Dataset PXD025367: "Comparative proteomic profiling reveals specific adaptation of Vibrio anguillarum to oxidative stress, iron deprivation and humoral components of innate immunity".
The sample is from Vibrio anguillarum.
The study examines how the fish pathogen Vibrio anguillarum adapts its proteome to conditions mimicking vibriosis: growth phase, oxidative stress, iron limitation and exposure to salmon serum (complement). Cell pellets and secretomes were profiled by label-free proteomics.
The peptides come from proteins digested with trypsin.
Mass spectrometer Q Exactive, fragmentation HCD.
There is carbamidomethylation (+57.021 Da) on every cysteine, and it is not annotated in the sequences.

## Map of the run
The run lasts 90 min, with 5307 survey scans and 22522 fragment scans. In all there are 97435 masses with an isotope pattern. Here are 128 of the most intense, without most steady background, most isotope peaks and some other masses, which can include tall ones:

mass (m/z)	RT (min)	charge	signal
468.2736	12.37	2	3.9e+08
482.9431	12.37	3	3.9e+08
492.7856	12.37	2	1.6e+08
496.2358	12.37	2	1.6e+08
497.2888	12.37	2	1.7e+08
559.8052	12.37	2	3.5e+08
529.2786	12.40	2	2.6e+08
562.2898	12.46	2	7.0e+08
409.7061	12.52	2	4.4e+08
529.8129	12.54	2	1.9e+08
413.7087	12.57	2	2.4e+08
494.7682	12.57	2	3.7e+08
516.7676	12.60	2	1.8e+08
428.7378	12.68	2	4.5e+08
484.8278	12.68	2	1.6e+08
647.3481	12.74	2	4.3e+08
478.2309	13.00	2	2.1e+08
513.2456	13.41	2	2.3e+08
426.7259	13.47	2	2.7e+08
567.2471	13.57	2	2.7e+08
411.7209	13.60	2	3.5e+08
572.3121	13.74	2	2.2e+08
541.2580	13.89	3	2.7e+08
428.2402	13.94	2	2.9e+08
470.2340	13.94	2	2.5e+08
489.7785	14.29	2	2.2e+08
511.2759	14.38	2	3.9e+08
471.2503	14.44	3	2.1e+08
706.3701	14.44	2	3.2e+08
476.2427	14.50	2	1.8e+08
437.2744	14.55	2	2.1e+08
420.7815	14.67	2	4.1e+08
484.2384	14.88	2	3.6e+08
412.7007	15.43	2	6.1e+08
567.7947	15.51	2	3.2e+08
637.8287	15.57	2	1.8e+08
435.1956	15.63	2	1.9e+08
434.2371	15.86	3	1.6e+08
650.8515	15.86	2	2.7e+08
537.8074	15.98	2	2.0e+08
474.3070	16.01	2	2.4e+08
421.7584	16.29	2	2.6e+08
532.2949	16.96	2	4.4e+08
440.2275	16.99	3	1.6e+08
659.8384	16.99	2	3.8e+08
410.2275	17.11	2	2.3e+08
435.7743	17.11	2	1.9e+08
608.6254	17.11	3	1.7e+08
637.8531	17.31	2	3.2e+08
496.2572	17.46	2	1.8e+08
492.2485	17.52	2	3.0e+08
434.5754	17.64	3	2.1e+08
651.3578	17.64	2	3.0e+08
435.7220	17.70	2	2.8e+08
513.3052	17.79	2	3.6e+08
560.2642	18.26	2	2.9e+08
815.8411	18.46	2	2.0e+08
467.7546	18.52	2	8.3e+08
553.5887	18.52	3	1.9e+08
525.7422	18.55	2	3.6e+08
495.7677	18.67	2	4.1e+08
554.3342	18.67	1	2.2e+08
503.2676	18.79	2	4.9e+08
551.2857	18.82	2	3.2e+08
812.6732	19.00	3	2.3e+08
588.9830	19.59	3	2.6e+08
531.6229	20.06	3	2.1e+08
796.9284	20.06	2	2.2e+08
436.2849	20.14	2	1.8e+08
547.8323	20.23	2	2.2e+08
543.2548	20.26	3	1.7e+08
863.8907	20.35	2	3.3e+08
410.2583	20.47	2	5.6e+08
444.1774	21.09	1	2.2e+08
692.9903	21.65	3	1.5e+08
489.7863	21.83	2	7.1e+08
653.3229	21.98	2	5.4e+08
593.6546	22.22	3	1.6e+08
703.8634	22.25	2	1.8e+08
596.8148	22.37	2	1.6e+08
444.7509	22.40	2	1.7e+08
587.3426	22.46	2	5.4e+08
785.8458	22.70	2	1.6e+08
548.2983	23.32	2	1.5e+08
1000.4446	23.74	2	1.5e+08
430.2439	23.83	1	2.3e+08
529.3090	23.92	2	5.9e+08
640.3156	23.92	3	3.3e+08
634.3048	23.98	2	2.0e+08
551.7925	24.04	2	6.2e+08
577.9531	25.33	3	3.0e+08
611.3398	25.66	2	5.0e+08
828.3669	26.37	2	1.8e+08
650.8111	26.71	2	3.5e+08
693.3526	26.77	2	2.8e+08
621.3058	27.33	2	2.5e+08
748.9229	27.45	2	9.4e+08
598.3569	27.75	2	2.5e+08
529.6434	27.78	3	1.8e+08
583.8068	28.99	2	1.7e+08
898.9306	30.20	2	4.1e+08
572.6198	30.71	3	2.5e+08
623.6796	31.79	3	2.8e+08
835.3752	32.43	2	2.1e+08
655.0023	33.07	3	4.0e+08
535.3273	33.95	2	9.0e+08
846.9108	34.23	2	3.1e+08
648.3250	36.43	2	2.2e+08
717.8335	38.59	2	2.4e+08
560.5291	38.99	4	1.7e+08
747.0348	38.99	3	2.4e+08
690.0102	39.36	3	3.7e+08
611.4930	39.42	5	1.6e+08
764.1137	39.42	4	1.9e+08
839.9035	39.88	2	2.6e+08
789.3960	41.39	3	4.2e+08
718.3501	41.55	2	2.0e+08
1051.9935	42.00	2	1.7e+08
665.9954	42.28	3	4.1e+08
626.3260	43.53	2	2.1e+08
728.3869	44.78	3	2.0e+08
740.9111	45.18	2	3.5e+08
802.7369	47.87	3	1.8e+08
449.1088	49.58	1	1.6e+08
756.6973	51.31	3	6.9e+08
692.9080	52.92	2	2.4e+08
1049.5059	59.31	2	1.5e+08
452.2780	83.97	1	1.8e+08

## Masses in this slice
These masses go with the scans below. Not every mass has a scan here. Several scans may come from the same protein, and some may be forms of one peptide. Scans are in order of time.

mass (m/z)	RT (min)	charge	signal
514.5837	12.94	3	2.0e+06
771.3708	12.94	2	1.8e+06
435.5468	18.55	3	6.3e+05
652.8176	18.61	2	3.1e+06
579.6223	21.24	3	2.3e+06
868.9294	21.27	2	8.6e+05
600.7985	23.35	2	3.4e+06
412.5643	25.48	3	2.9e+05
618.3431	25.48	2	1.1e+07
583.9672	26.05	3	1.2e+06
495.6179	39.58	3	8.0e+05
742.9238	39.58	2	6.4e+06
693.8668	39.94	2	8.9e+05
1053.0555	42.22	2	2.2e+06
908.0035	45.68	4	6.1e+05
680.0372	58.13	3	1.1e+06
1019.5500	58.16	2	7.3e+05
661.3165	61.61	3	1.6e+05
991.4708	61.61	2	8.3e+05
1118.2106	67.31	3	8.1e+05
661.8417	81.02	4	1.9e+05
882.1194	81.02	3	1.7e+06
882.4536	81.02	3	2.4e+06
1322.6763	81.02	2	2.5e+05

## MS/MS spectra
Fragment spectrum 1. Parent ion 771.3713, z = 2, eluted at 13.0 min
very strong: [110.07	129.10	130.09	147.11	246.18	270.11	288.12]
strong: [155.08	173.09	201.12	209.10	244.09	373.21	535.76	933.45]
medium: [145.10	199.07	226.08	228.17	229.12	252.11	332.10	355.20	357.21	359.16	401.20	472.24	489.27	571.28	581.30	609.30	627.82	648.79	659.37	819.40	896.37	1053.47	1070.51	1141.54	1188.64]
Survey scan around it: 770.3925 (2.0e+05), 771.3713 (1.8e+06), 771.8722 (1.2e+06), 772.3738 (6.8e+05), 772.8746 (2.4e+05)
What it could be:
1) ATDIAHNCGLNEVK, high, 99%
Source protein: Phosphoribosylformylglycinamidine synthase (purL, A0AAW4AUM6)
Explained peaks:
147.11,y1
288.12,b3
110.07,imm. H
270.11,b3-H2O
129.10,y1-H2O
246.18,y2
130.09,y1-NH3
201.12,int DI-CO
373.21,a4
535.76,y9(2+)
155.08,b2-H2O
244.09,int NE
173.09,b2
209.10,int AH
933.45,y8
1070.51,y9
1141.54,y10
145.10,a2
489.27,y4
609.30,b6
252.11,int HN
1053.47,b10
401.20,b4
226.08,int NE-H2O
357.21,y3-H2O
472.24,b5
571.28,y10(2+)
819.40,y7
648.79,b12(2+)
581.30,a6
228.17,y2-H2O
229.12,int DI
332.10,int NCG
659.37,y6
627.82,y11(2+)

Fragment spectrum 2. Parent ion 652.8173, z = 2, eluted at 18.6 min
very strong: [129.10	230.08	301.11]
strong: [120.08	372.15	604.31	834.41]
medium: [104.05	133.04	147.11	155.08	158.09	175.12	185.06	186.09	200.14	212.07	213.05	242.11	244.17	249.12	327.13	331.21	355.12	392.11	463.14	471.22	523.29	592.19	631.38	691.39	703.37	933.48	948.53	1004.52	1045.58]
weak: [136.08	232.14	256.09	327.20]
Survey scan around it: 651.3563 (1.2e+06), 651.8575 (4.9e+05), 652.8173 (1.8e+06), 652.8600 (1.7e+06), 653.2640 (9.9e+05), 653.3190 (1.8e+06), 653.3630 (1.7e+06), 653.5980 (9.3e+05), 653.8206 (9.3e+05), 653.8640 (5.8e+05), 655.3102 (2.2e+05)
What it could be:
1) DNAAVMVGSEVGR, high, 99%
Source protein: Phosphoribosylformylglycinamidine synthase (purL, A0AAW4AUM6)
Explained peaks:
230.08,b2
301.11,b3
834.41,y8
604.31,y6
372.15,b4
703.37,y7
933.48,y9
175.12,y1
355.12,b4-NH3
331.21,y3
104.05,imm. M
471.22,b5
1004.52,y10
212.07,b2-H2O
186.09,int NA
158.09,y1-NH3
213.05,b2-NH3
232.14,y2

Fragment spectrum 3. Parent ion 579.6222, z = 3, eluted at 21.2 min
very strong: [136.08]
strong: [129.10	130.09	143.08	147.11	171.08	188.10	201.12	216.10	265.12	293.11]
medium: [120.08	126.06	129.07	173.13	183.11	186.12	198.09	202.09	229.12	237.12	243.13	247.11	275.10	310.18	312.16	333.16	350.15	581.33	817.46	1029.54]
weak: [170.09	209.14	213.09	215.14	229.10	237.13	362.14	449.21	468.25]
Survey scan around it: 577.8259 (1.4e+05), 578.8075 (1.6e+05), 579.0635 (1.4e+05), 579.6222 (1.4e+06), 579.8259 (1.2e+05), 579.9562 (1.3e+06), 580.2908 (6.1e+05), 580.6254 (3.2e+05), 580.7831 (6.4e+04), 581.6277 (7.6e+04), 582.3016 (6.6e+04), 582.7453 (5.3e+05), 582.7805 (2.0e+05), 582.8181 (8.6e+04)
What it could be:
1) NTYEVTPDHVLSAYK, high, 99%
Source protein: Phosphoribosylformylglycinamidine synthase (purL, A0AAW4AUM6)
Explained peaks:
136.08,imm. Y
129.10,y1-H2O
188.10,a2
293.11,int YE
147.11,y1
265.12,int TY
201.12,int VT
216.10,b2
130.09,y1-NH3
237.12,int TY-CO
310.18,y2
198.09,b2-H2O
229.12,int EV
247.11,int TY-H2O
173.13,int VT-CO
581.33,y5
1029.54,y9
183.11,int VT-H2O
350.15,int PDH
275.10,int YE-H2O
817.46,y7
237.13,int HV
449.21,int PDHV
362.14,b3-NH3
209.14,int HV-CO
213.09,int PD
468.25,y4

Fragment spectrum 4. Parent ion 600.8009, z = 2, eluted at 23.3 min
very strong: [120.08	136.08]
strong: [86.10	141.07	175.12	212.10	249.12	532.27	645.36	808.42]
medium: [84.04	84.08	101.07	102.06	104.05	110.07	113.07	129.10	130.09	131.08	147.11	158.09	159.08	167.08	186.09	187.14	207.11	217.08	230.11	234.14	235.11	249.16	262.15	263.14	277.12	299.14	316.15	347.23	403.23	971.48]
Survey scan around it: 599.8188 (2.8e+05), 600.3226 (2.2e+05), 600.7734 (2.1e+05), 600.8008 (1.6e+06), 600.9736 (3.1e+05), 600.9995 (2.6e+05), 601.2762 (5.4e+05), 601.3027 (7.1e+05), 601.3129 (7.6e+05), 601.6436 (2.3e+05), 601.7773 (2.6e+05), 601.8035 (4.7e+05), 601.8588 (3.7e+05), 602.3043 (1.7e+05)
What it could be:
1) GTAYYIELDR, high, 99%
Source protein: Phosphoribosylformylglycinamidine synthase (purL, A0AAW4AUM6)
Explained peaks:
136.08,imm. Y
212.10,b3-H2O
175.12,y1
141.07,b2-H2O
86.10,imm. L/I
808.42,y6
645.36,y5
532.27,y4
207.11,int AY-CO
131.08,a2
84.04,imm. E-H2O
159.08,b2
403.23,y3
102.06,imm. E
971.48,y7
235.11,int AY
230.11,b3
158.09,y1-NH3

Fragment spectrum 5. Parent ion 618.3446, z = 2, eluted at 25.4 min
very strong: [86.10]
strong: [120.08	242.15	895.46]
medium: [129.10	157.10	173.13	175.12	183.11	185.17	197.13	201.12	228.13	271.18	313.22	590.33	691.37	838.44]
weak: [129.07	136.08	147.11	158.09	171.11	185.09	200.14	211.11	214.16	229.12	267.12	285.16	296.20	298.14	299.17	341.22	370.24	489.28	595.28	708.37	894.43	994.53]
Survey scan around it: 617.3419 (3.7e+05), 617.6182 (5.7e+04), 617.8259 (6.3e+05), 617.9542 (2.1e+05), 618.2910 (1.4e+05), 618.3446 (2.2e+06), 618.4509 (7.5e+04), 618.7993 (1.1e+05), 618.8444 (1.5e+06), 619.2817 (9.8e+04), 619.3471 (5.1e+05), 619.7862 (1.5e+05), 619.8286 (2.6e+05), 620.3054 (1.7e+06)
What it could be:
1) AGLVGFTTSNLR, high, 99%
Source protein: Phosphoribosylformylglycinamidine synthase (purL, A0AAW4AUM6)
Explained peaks:
86.10,imm. L/I
242.15,b3
895.46,y8
120.08,imm. F
228.13,int NL
691.37,y6
175.12,y1
129.10,int VG-CO
313.22,a4
838.44,y7
590.33,y5
157.10,int VG
271.18,y2-NH3
200.14,int NL-CO
994.53,y9
171.11,int GL
489.28,y4
158.09,y1-NH3
214.16,a3
341.22,b4
129.07,b2

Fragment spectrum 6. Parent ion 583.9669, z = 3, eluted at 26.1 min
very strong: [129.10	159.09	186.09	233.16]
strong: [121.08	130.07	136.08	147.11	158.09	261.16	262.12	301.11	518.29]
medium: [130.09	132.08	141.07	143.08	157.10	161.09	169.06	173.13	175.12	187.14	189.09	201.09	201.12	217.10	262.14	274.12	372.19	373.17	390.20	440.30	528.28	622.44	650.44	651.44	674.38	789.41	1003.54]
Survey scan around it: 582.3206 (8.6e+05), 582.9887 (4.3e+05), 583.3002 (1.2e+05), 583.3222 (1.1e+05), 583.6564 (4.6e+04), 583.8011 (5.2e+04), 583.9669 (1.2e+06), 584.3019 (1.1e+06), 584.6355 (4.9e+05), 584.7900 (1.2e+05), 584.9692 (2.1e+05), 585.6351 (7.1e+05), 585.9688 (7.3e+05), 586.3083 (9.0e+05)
What it could be:
1) IFNADWTIDGVKQDK, high, 99%
Source protein: Phosphoribosylformylglycinamidine synthase (purL, A0AAW4AUM6)
Explained peaks:
233.16,a2
129.10,y1-H2O
159.09,imm. W
147.11,y1
261.16,b2
518.29,y4
301.11,int NAD
789.41,y7
674.38,y6
130.09,y1-NH3
1003.54,y9
390.20,y3
372.19,y3-H2O
262.14,y2
373.17,y3-NH3

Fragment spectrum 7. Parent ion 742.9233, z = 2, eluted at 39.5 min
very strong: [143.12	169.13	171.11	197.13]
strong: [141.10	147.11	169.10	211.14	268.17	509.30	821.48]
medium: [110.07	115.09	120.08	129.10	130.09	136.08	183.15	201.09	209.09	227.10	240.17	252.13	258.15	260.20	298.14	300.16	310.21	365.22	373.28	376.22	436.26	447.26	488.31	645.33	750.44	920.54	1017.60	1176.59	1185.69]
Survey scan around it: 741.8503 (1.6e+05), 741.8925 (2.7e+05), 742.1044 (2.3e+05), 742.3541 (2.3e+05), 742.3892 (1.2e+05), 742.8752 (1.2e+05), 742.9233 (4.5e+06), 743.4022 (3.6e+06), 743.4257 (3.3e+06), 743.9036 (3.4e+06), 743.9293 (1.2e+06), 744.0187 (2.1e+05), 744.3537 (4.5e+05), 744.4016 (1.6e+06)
What it could be:
1) VAEPAPVAYVDLLK, high, 99%
Source protein: Phosphoribosylformylglycinamidine synthase (purL, A0AAW4AUM6)
Explained peaks:
171.11,b2
169.13,int PV-CO
143.12,a2
197.13,int PV
169.10,int PA
141.10,int PA-CO
509.30,y9(2+)
268.17,int APV
147.11,y1
821.48,y7
201.09,int AE
1017.60,y9
129.10,y1-H2O
130.09,y1-NH3
300.16,b3
136.08,imm. Y
227.10,int EP
645.33,int PVAYVD
365.22,int PAPV
298.14,int AEP
260.20,y2
488.31,y4
750.44,y6
1185.69,y11
373.28,y3
920.54,y8
209.09,int EP-H2O
436.26,int PAPVA

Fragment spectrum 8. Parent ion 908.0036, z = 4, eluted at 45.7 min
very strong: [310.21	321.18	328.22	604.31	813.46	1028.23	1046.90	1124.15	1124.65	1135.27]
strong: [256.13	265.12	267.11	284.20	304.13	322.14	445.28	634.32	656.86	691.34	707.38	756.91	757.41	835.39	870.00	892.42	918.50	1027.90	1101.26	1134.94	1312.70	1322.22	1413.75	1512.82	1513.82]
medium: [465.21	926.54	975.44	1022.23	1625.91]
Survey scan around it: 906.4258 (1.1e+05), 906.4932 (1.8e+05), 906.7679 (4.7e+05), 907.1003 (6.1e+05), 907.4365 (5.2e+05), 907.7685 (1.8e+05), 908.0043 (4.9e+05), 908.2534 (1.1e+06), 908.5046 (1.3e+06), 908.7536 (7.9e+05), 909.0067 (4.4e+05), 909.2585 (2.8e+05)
What it could be:
1) LLTYGPTIQEHEPQGLLLLVTPRPGTISPWSSK, fairly high, 90%
Source protein: Phosphoribosylformylglycinamidine synthase (purL, A0AAW4AUM6)
Explained peaks:
310.21,b3-H2O
1124.65,y21(2+) iso1
328.22,b3
1135.27,y31(3+) iso1
1046.90,y29(3+)
1028.23,y28(3+) iso1
321.18,y3
1124.15,y21(2+)
604.31,y5
813.46,y15(2+)
284.20,int GLL
757.41,y14(2+) iso1
870.00,y16(2+)
707.38,y13(2+)
1101.26,y30(3+)
1134.94,y31(3+)
1413.75,y13
265.12,int TY
1312.70,y12
1513.82,y14 iso1
322.14,int TYG
1027.90,y28(3+)
1512.82,y14
256.13,int GPT
267.11,int EH
656.86,y12(2+)
691.34,y6
756.91,y14(2+)
304.13,int TYG-H2O
1625.91,y15
926.54,y17(2+)

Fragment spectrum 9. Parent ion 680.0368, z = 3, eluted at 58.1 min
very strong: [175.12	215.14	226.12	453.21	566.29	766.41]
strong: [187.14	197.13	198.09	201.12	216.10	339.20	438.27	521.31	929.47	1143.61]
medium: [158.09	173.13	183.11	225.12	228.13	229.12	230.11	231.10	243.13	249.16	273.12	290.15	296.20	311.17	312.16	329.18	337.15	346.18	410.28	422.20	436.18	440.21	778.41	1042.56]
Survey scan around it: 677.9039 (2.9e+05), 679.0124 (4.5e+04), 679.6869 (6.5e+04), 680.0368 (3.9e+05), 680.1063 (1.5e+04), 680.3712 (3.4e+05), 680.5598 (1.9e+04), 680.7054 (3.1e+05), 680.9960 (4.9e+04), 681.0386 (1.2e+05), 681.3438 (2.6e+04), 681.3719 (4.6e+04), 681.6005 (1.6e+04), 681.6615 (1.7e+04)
What it could be:
1) ELSQPQLVTLYSLLYDR, high, 99%
Source protein: Phosphoribosylformylglycinamidine synthase (purL, A0AAW4AUM6)
Explained peaks:
175.12,y1
226.12,int QP
215.14,a2
566.29,y4
766.41,y6
453.21,y3
929.47,y7
339.20,int PQL
216.10,int SQ
1143.61,y9
201.12,int LS
438.27,int PQLV
198.09,int SQ-H2O
243.13,b2
440.21,b4-H2O
312.16,b3-H2O
173.13,int LS-CO
311.17,int LSQ-H2O
225.12,b2-H2O
436.18,y3-NH3
1042.56,y8
183.11,int LS-H2O
158.09,y1-NH3
329.18,int LSQ
273.12,y2-NH3
778.41,b7-H2O
290.15,y2

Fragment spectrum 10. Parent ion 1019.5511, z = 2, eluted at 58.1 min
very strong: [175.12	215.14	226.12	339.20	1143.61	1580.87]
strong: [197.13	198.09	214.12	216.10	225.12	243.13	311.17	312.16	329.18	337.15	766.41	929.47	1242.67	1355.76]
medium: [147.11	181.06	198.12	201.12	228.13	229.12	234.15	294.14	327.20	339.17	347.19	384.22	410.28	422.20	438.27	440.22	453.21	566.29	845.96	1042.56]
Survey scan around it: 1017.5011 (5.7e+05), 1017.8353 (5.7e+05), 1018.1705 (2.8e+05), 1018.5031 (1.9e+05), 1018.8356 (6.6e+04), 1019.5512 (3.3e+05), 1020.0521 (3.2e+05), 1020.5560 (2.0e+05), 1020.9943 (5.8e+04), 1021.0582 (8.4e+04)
Same neutral mass as scan 9, at another charge and at about the same time. Recurring here: that scan's b2, y1, y3, y4, y6, y7, y8 and y9.
What it could be:
1) ELSQPQLVTLYSLLYDR, high, 99%
Source protein: Phosphoribosylformylglycinamidine synthase (purL, A0AAW4AUM6)
Explained peaks:
226.12,int QP
215.14,a2
1580.87,y13
339.20,int PQL
175.12,y1
1143.61,y9
243.13,b2
216.10,int SQ
1242.67,y10
225.12,b2-H2O
312.16,b3-H2O
198.09,int SQ-H2O
929.47,y7
766.41,y6
311.17,int LSQ-H2O
329.18,int LSQ
1355.76,y11
438.27,int PQLV
453.21,y3
1042.56,y8
201.12,int LS
198.12,int QP-CO
566.29,y4
845.96,y14-H2O(2+)
440.22,b4-H2O

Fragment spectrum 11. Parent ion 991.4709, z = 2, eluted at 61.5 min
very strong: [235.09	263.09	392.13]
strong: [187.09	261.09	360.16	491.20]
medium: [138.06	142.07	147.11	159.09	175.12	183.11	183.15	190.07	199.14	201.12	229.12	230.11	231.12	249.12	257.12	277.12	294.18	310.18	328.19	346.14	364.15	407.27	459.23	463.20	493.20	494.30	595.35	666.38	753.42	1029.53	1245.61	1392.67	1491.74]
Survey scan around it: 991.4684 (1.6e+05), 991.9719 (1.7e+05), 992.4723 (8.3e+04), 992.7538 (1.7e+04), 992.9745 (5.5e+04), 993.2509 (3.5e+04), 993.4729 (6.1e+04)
What it could be:
1) MMEVVFTDFESATSLFK, high, 99%
Source protein: Phosphoribosylformylglycinamidine synthase (purL, A0AAW4AUM6)
Explained peaks:
392.13,b3
263.09,b2
235.09,a2
360.16,int MEV
491.20,b4
261.09,int ME
294.18,y2
183.11,int SL-H2O
1392.67,y12
229.12,int EV
201.12,int SL
595.35,y5
459.23,int MEVV
494.30,y4
463.20,a4
147.11,y1
753.42,y7
1245.61,y11
249.12,int FT
277.12,int FE
1029.53,y9
328.19,int EVV
364.15,int FTD
666.38,y6
1491.74,y13
199.14,int VV
346.14,int FTD-H2O
493.20,int TDFE
310.18,int EVV-H2O
407.27,y3

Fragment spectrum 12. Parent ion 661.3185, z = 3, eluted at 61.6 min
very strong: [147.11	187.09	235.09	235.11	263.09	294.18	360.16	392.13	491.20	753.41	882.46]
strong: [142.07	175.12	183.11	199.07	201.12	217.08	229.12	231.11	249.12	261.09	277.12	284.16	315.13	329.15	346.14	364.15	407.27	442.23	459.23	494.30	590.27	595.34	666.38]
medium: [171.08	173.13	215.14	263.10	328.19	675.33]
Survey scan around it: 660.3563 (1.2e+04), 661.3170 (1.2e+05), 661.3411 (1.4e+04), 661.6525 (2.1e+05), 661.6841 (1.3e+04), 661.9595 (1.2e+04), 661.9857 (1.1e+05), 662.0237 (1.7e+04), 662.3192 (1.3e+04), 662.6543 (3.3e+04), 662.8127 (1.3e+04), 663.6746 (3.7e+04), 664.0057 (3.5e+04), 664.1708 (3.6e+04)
Same neutral mass as scan 11, at another charge and at about the same time. Shared peaks include that scan's b4, y1, y2, y3, y4, y5, y6 and y7.
What it could be:
1) MMEVVFTDFESATSLFK, high, 99%
Source protein: Phosphoribosylformylglycinamidine synthase (purL, A0AAW4AUM6)
Explained peaks:
392.13,b3
753.41,y7
294.18,y2
235.11,int DF-CO
263.09,b2
235.09,a2
491.20,b4
147.11,y1
882.46,y8
360.16,int MEV
595.34,y5
261.09,int ME
494.30,y4
277.12,int FE
249.12,int FT
201.12,int SL
590.27,b5
217.08,int TD
229.12,int EV
459.23,int MEVV
231.11,int FT-H2O
666.38,y6
346.14,int FTD-H2O
364.15,int FTD
407.27,y3
183.11,int SL-H2O
199.07,int TD-H2O
263.10,int DF
173.13,int SL-CO
328.19,int EVV

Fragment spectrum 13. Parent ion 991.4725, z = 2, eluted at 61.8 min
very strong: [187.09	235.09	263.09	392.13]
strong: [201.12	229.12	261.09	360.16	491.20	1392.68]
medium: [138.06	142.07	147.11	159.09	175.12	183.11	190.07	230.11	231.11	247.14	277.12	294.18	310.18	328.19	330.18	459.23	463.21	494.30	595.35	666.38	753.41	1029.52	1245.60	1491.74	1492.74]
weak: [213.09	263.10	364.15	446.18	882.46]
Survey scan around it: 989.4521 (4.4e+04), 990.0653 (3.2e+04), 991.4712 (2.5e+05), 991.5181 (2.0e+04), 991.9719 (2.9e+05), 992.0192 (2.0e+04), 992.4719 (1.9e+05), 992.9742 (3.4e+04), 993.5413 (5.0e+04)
Same precursor as scan 11 and at about the same time. Recurring here: that scan's y4, y5, y6, y7, y9, y11, y12 and y13.
What it could be:
1) MMEVVFTDFESATSLFK, high, 99%
Source protein: Phosphoribosylformylglycinamidine synthase (purL, A0AAW4AUM6)
Explained peaks:
392.13,b3
263.09,b2
235.09,a2
491.20,b4
360.16,int MEV
261.09,int ME
229.12,int EV
201.12,int SL
1392.68,y12
294.18,y2
183.11,int SL-H2O
595.35,y5
463.21,a4
277.12,int FE
494.30,y4
147.11,y1
1245.60,y11
328.19,int EVV
753.41,y7
459.23,int MEVV
666.38,y6
1492.74,y13 iso1
1491.74,y13
1029.52,y9
247.14,int VF
310.18,int EVV-H2O
263.10,int DF
364.15,int FTD
882.46,y8

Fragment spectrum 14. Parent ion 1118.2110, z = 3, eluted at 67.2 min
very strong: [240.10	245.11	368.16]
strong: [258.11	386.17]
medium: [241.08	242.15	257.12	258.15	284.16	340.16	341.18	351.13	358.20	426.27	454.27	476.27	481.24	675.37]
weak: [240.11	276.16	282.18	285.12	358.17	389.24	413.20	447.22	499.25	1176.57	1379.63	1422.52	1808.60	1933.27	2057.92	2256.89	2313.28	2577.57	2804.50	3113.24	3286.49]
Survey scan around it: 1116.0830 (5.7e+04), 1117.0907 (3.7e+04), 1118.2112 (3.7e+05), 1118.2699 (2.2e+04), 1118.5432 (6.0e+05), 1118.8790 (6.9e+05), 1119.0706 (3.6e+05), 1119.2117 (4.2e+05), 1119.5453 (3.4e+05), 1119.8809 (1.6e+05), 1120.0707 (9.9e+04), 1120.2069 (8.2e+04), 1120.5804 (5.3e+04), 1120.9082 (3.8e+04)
What it could be:
1) EQQLPVSGIYAEFMHFADLSADLDAQSLEK, fairly high, 90%
Source protein: Phosphoribosylformylglycinamidine synthase (purL, A0AAW4AUM6)
Explained peaks:
368.16,b3-H2O
240.10,b2-H2O
258.11,b2
386.17,b3
257.12,int QQ
258.15,y2-H2O
675.37,y6
341.18,int PVSG
284.16,int PVS
481.24,b4-H2O
476.27,y4
241.08,b2-NH3
242.15,int QL
454.27,int PVSGI
499.25,b4
276.16,y2
447.22,int FADL
358.17,a3
1176.57,y11
389.24,y3

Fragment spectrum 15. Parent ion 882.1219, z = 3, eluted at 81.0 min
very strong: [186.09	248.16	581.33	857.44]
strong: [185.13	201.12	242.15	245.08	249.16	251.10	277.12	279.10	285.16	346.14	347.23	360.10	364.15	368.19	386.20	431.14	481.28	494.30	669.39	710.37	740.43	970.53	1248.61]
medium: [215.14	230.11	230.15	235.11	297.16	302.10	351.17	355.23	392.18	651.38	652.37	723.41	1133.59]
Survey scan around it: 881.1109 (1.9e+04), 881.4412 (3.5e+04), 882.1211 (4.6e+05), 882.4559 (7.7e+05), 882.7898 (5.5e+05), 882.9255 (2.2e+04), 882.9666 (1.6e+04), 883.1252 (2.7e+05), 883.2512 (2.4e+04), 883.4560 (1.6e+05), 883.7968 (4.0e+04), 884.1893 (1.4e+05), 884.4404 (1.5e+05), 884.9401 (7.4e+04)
What it could be:
1) ANVTLGLALADDEIDYLFESFVTK, high, 99%
Source protein: Phosphoribosylformylglycinamidine synthase (purL, A0AAW4AUM6)
Explained peaks:
857.44,y7
248.16,y2
186.09,b2
581.33,y5
710.37,y6
494.30,y4
347.23,y3
368.19,b4-H2O
346.14,int FES-H2O
242.15,int GLA
364.15,int FES
970.53,y8
1248.61,y10
277.12,int FE
360.10,int DDE
251.10,int DY-CO
201.12,int VT
285.16,b3
185.13,int LA
740.43,b8
481.28,b5-H2O
245.08,int DE
279.10,int DY
386.20,b4
669.39,b7
431.14,int ADDE
1133.59,y9
302.10,int ADD
652.37,b7-NH3
723.41,b8-NH3
215.14,int TL
651.38,b7-H2O
392.18,int IDY
230.15,y2-H2O
355.23,int LGLA
235.11,int SF

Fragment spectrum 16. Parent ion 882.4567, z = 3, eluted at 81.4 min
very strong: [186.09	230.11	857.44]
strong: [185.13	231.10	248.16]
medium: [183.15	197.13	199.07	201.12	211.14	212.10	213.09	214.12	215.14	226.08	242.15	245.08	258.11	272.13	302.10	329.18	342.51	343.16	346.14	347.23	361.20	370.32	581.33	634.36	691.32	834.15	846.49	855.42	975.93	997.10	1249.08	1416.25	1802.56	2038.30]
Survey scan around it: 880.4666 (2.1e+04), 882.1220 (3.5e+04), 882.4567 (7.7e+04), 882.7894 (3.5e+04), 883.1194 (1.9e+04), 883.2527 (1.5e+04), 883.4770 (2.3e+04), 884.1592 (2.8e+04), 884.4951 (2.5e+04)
What it could be:
1) ANVTLGLALADDEIDYLFESFVTK at M+1, low, 60%
Source protein: Phosphoribosylformylglycinamidine synthase (purL, A0AAW4AUM6), if the peptide is right
Explained peaks:
857.44,y7
186.09,b2
248.16,y2
347.23,y3
581.33,y5
242.15,int GLA
302.10,int ADD

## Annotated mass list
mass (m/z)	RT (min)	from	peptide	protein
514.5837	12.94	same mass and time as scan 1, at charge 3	ATDIAHNCGLNEVK	purL
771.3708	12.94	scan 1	ATDIAHNCGLNEVK	purL
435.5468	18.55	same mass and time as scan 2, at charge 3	DNAAVMVGSEVGR	purL
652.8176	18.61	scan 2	DNAAVMVGSEVGR	purL
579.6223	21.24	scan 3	NTYEVTPDHVLSAYK	purL
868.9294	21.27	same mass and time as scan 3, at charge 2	NTYEVTPDHVLSAYK	purL
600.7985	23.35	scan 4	GTAYYIELDR	purL
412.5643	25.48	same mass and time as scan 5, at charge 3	AGLVGFTTSNLR	purL
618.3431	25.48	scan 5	AGLVGFTTSNLR	purL
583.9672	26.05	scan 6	IFNADWTIDGVKQDK	purL
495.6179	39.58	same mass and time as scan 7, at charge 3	VAEPAPVAYVDLLK	purL
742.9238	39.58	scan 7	VAEPAPVAYVDLLK	purL
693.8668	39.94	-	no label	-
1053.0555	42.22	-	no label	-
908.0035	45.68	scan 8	LLTYGPTIQEHEPQGLLLLVTPRPGTISPWSSK	purL
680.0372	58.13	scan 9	ELSQPQLVTLYSLLYDR	purL
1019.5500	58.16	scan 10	ELSQPQLVTLYSLLYDR	purL
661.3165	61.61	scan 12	MMEVVFTDFESATSLFK	purL
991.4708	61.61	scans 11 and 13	MMEVVFTDFESATSLFK	purL
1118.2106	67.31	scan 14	EQQLPVSGIYAEFMHFADLSADLDAQSLEK	purL
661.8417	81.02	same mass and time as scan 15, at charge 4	ANVTLGLALADDEIDYLFESFVTK	purL
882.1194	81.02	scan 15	ANVTLGLALADDEIDYLFESFVTK	purL
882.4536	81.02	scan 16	ANVTLGLALADDEIDYLFESFVTK at M+1 (uncertain)	purL, if the peptide is right
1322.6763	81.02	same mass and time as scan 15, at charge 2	ANVTLGLALADDEIDYLFESFVTK	purL

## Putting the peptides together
- Scans 1, 2, 3, 4, 5, 6, 7, 8, 9, 10, 11, 12, 13, 14 and 15: 12 peptides of Phosphoribosylformylglycinamidine synthase (purL, A0AAW4AUM6). These scans cover residues 24-53, 57-103, 108-165, 174-197, 222-236, 244-271 and 331-342 of its 1298 residues. Scan 16 may belong here too.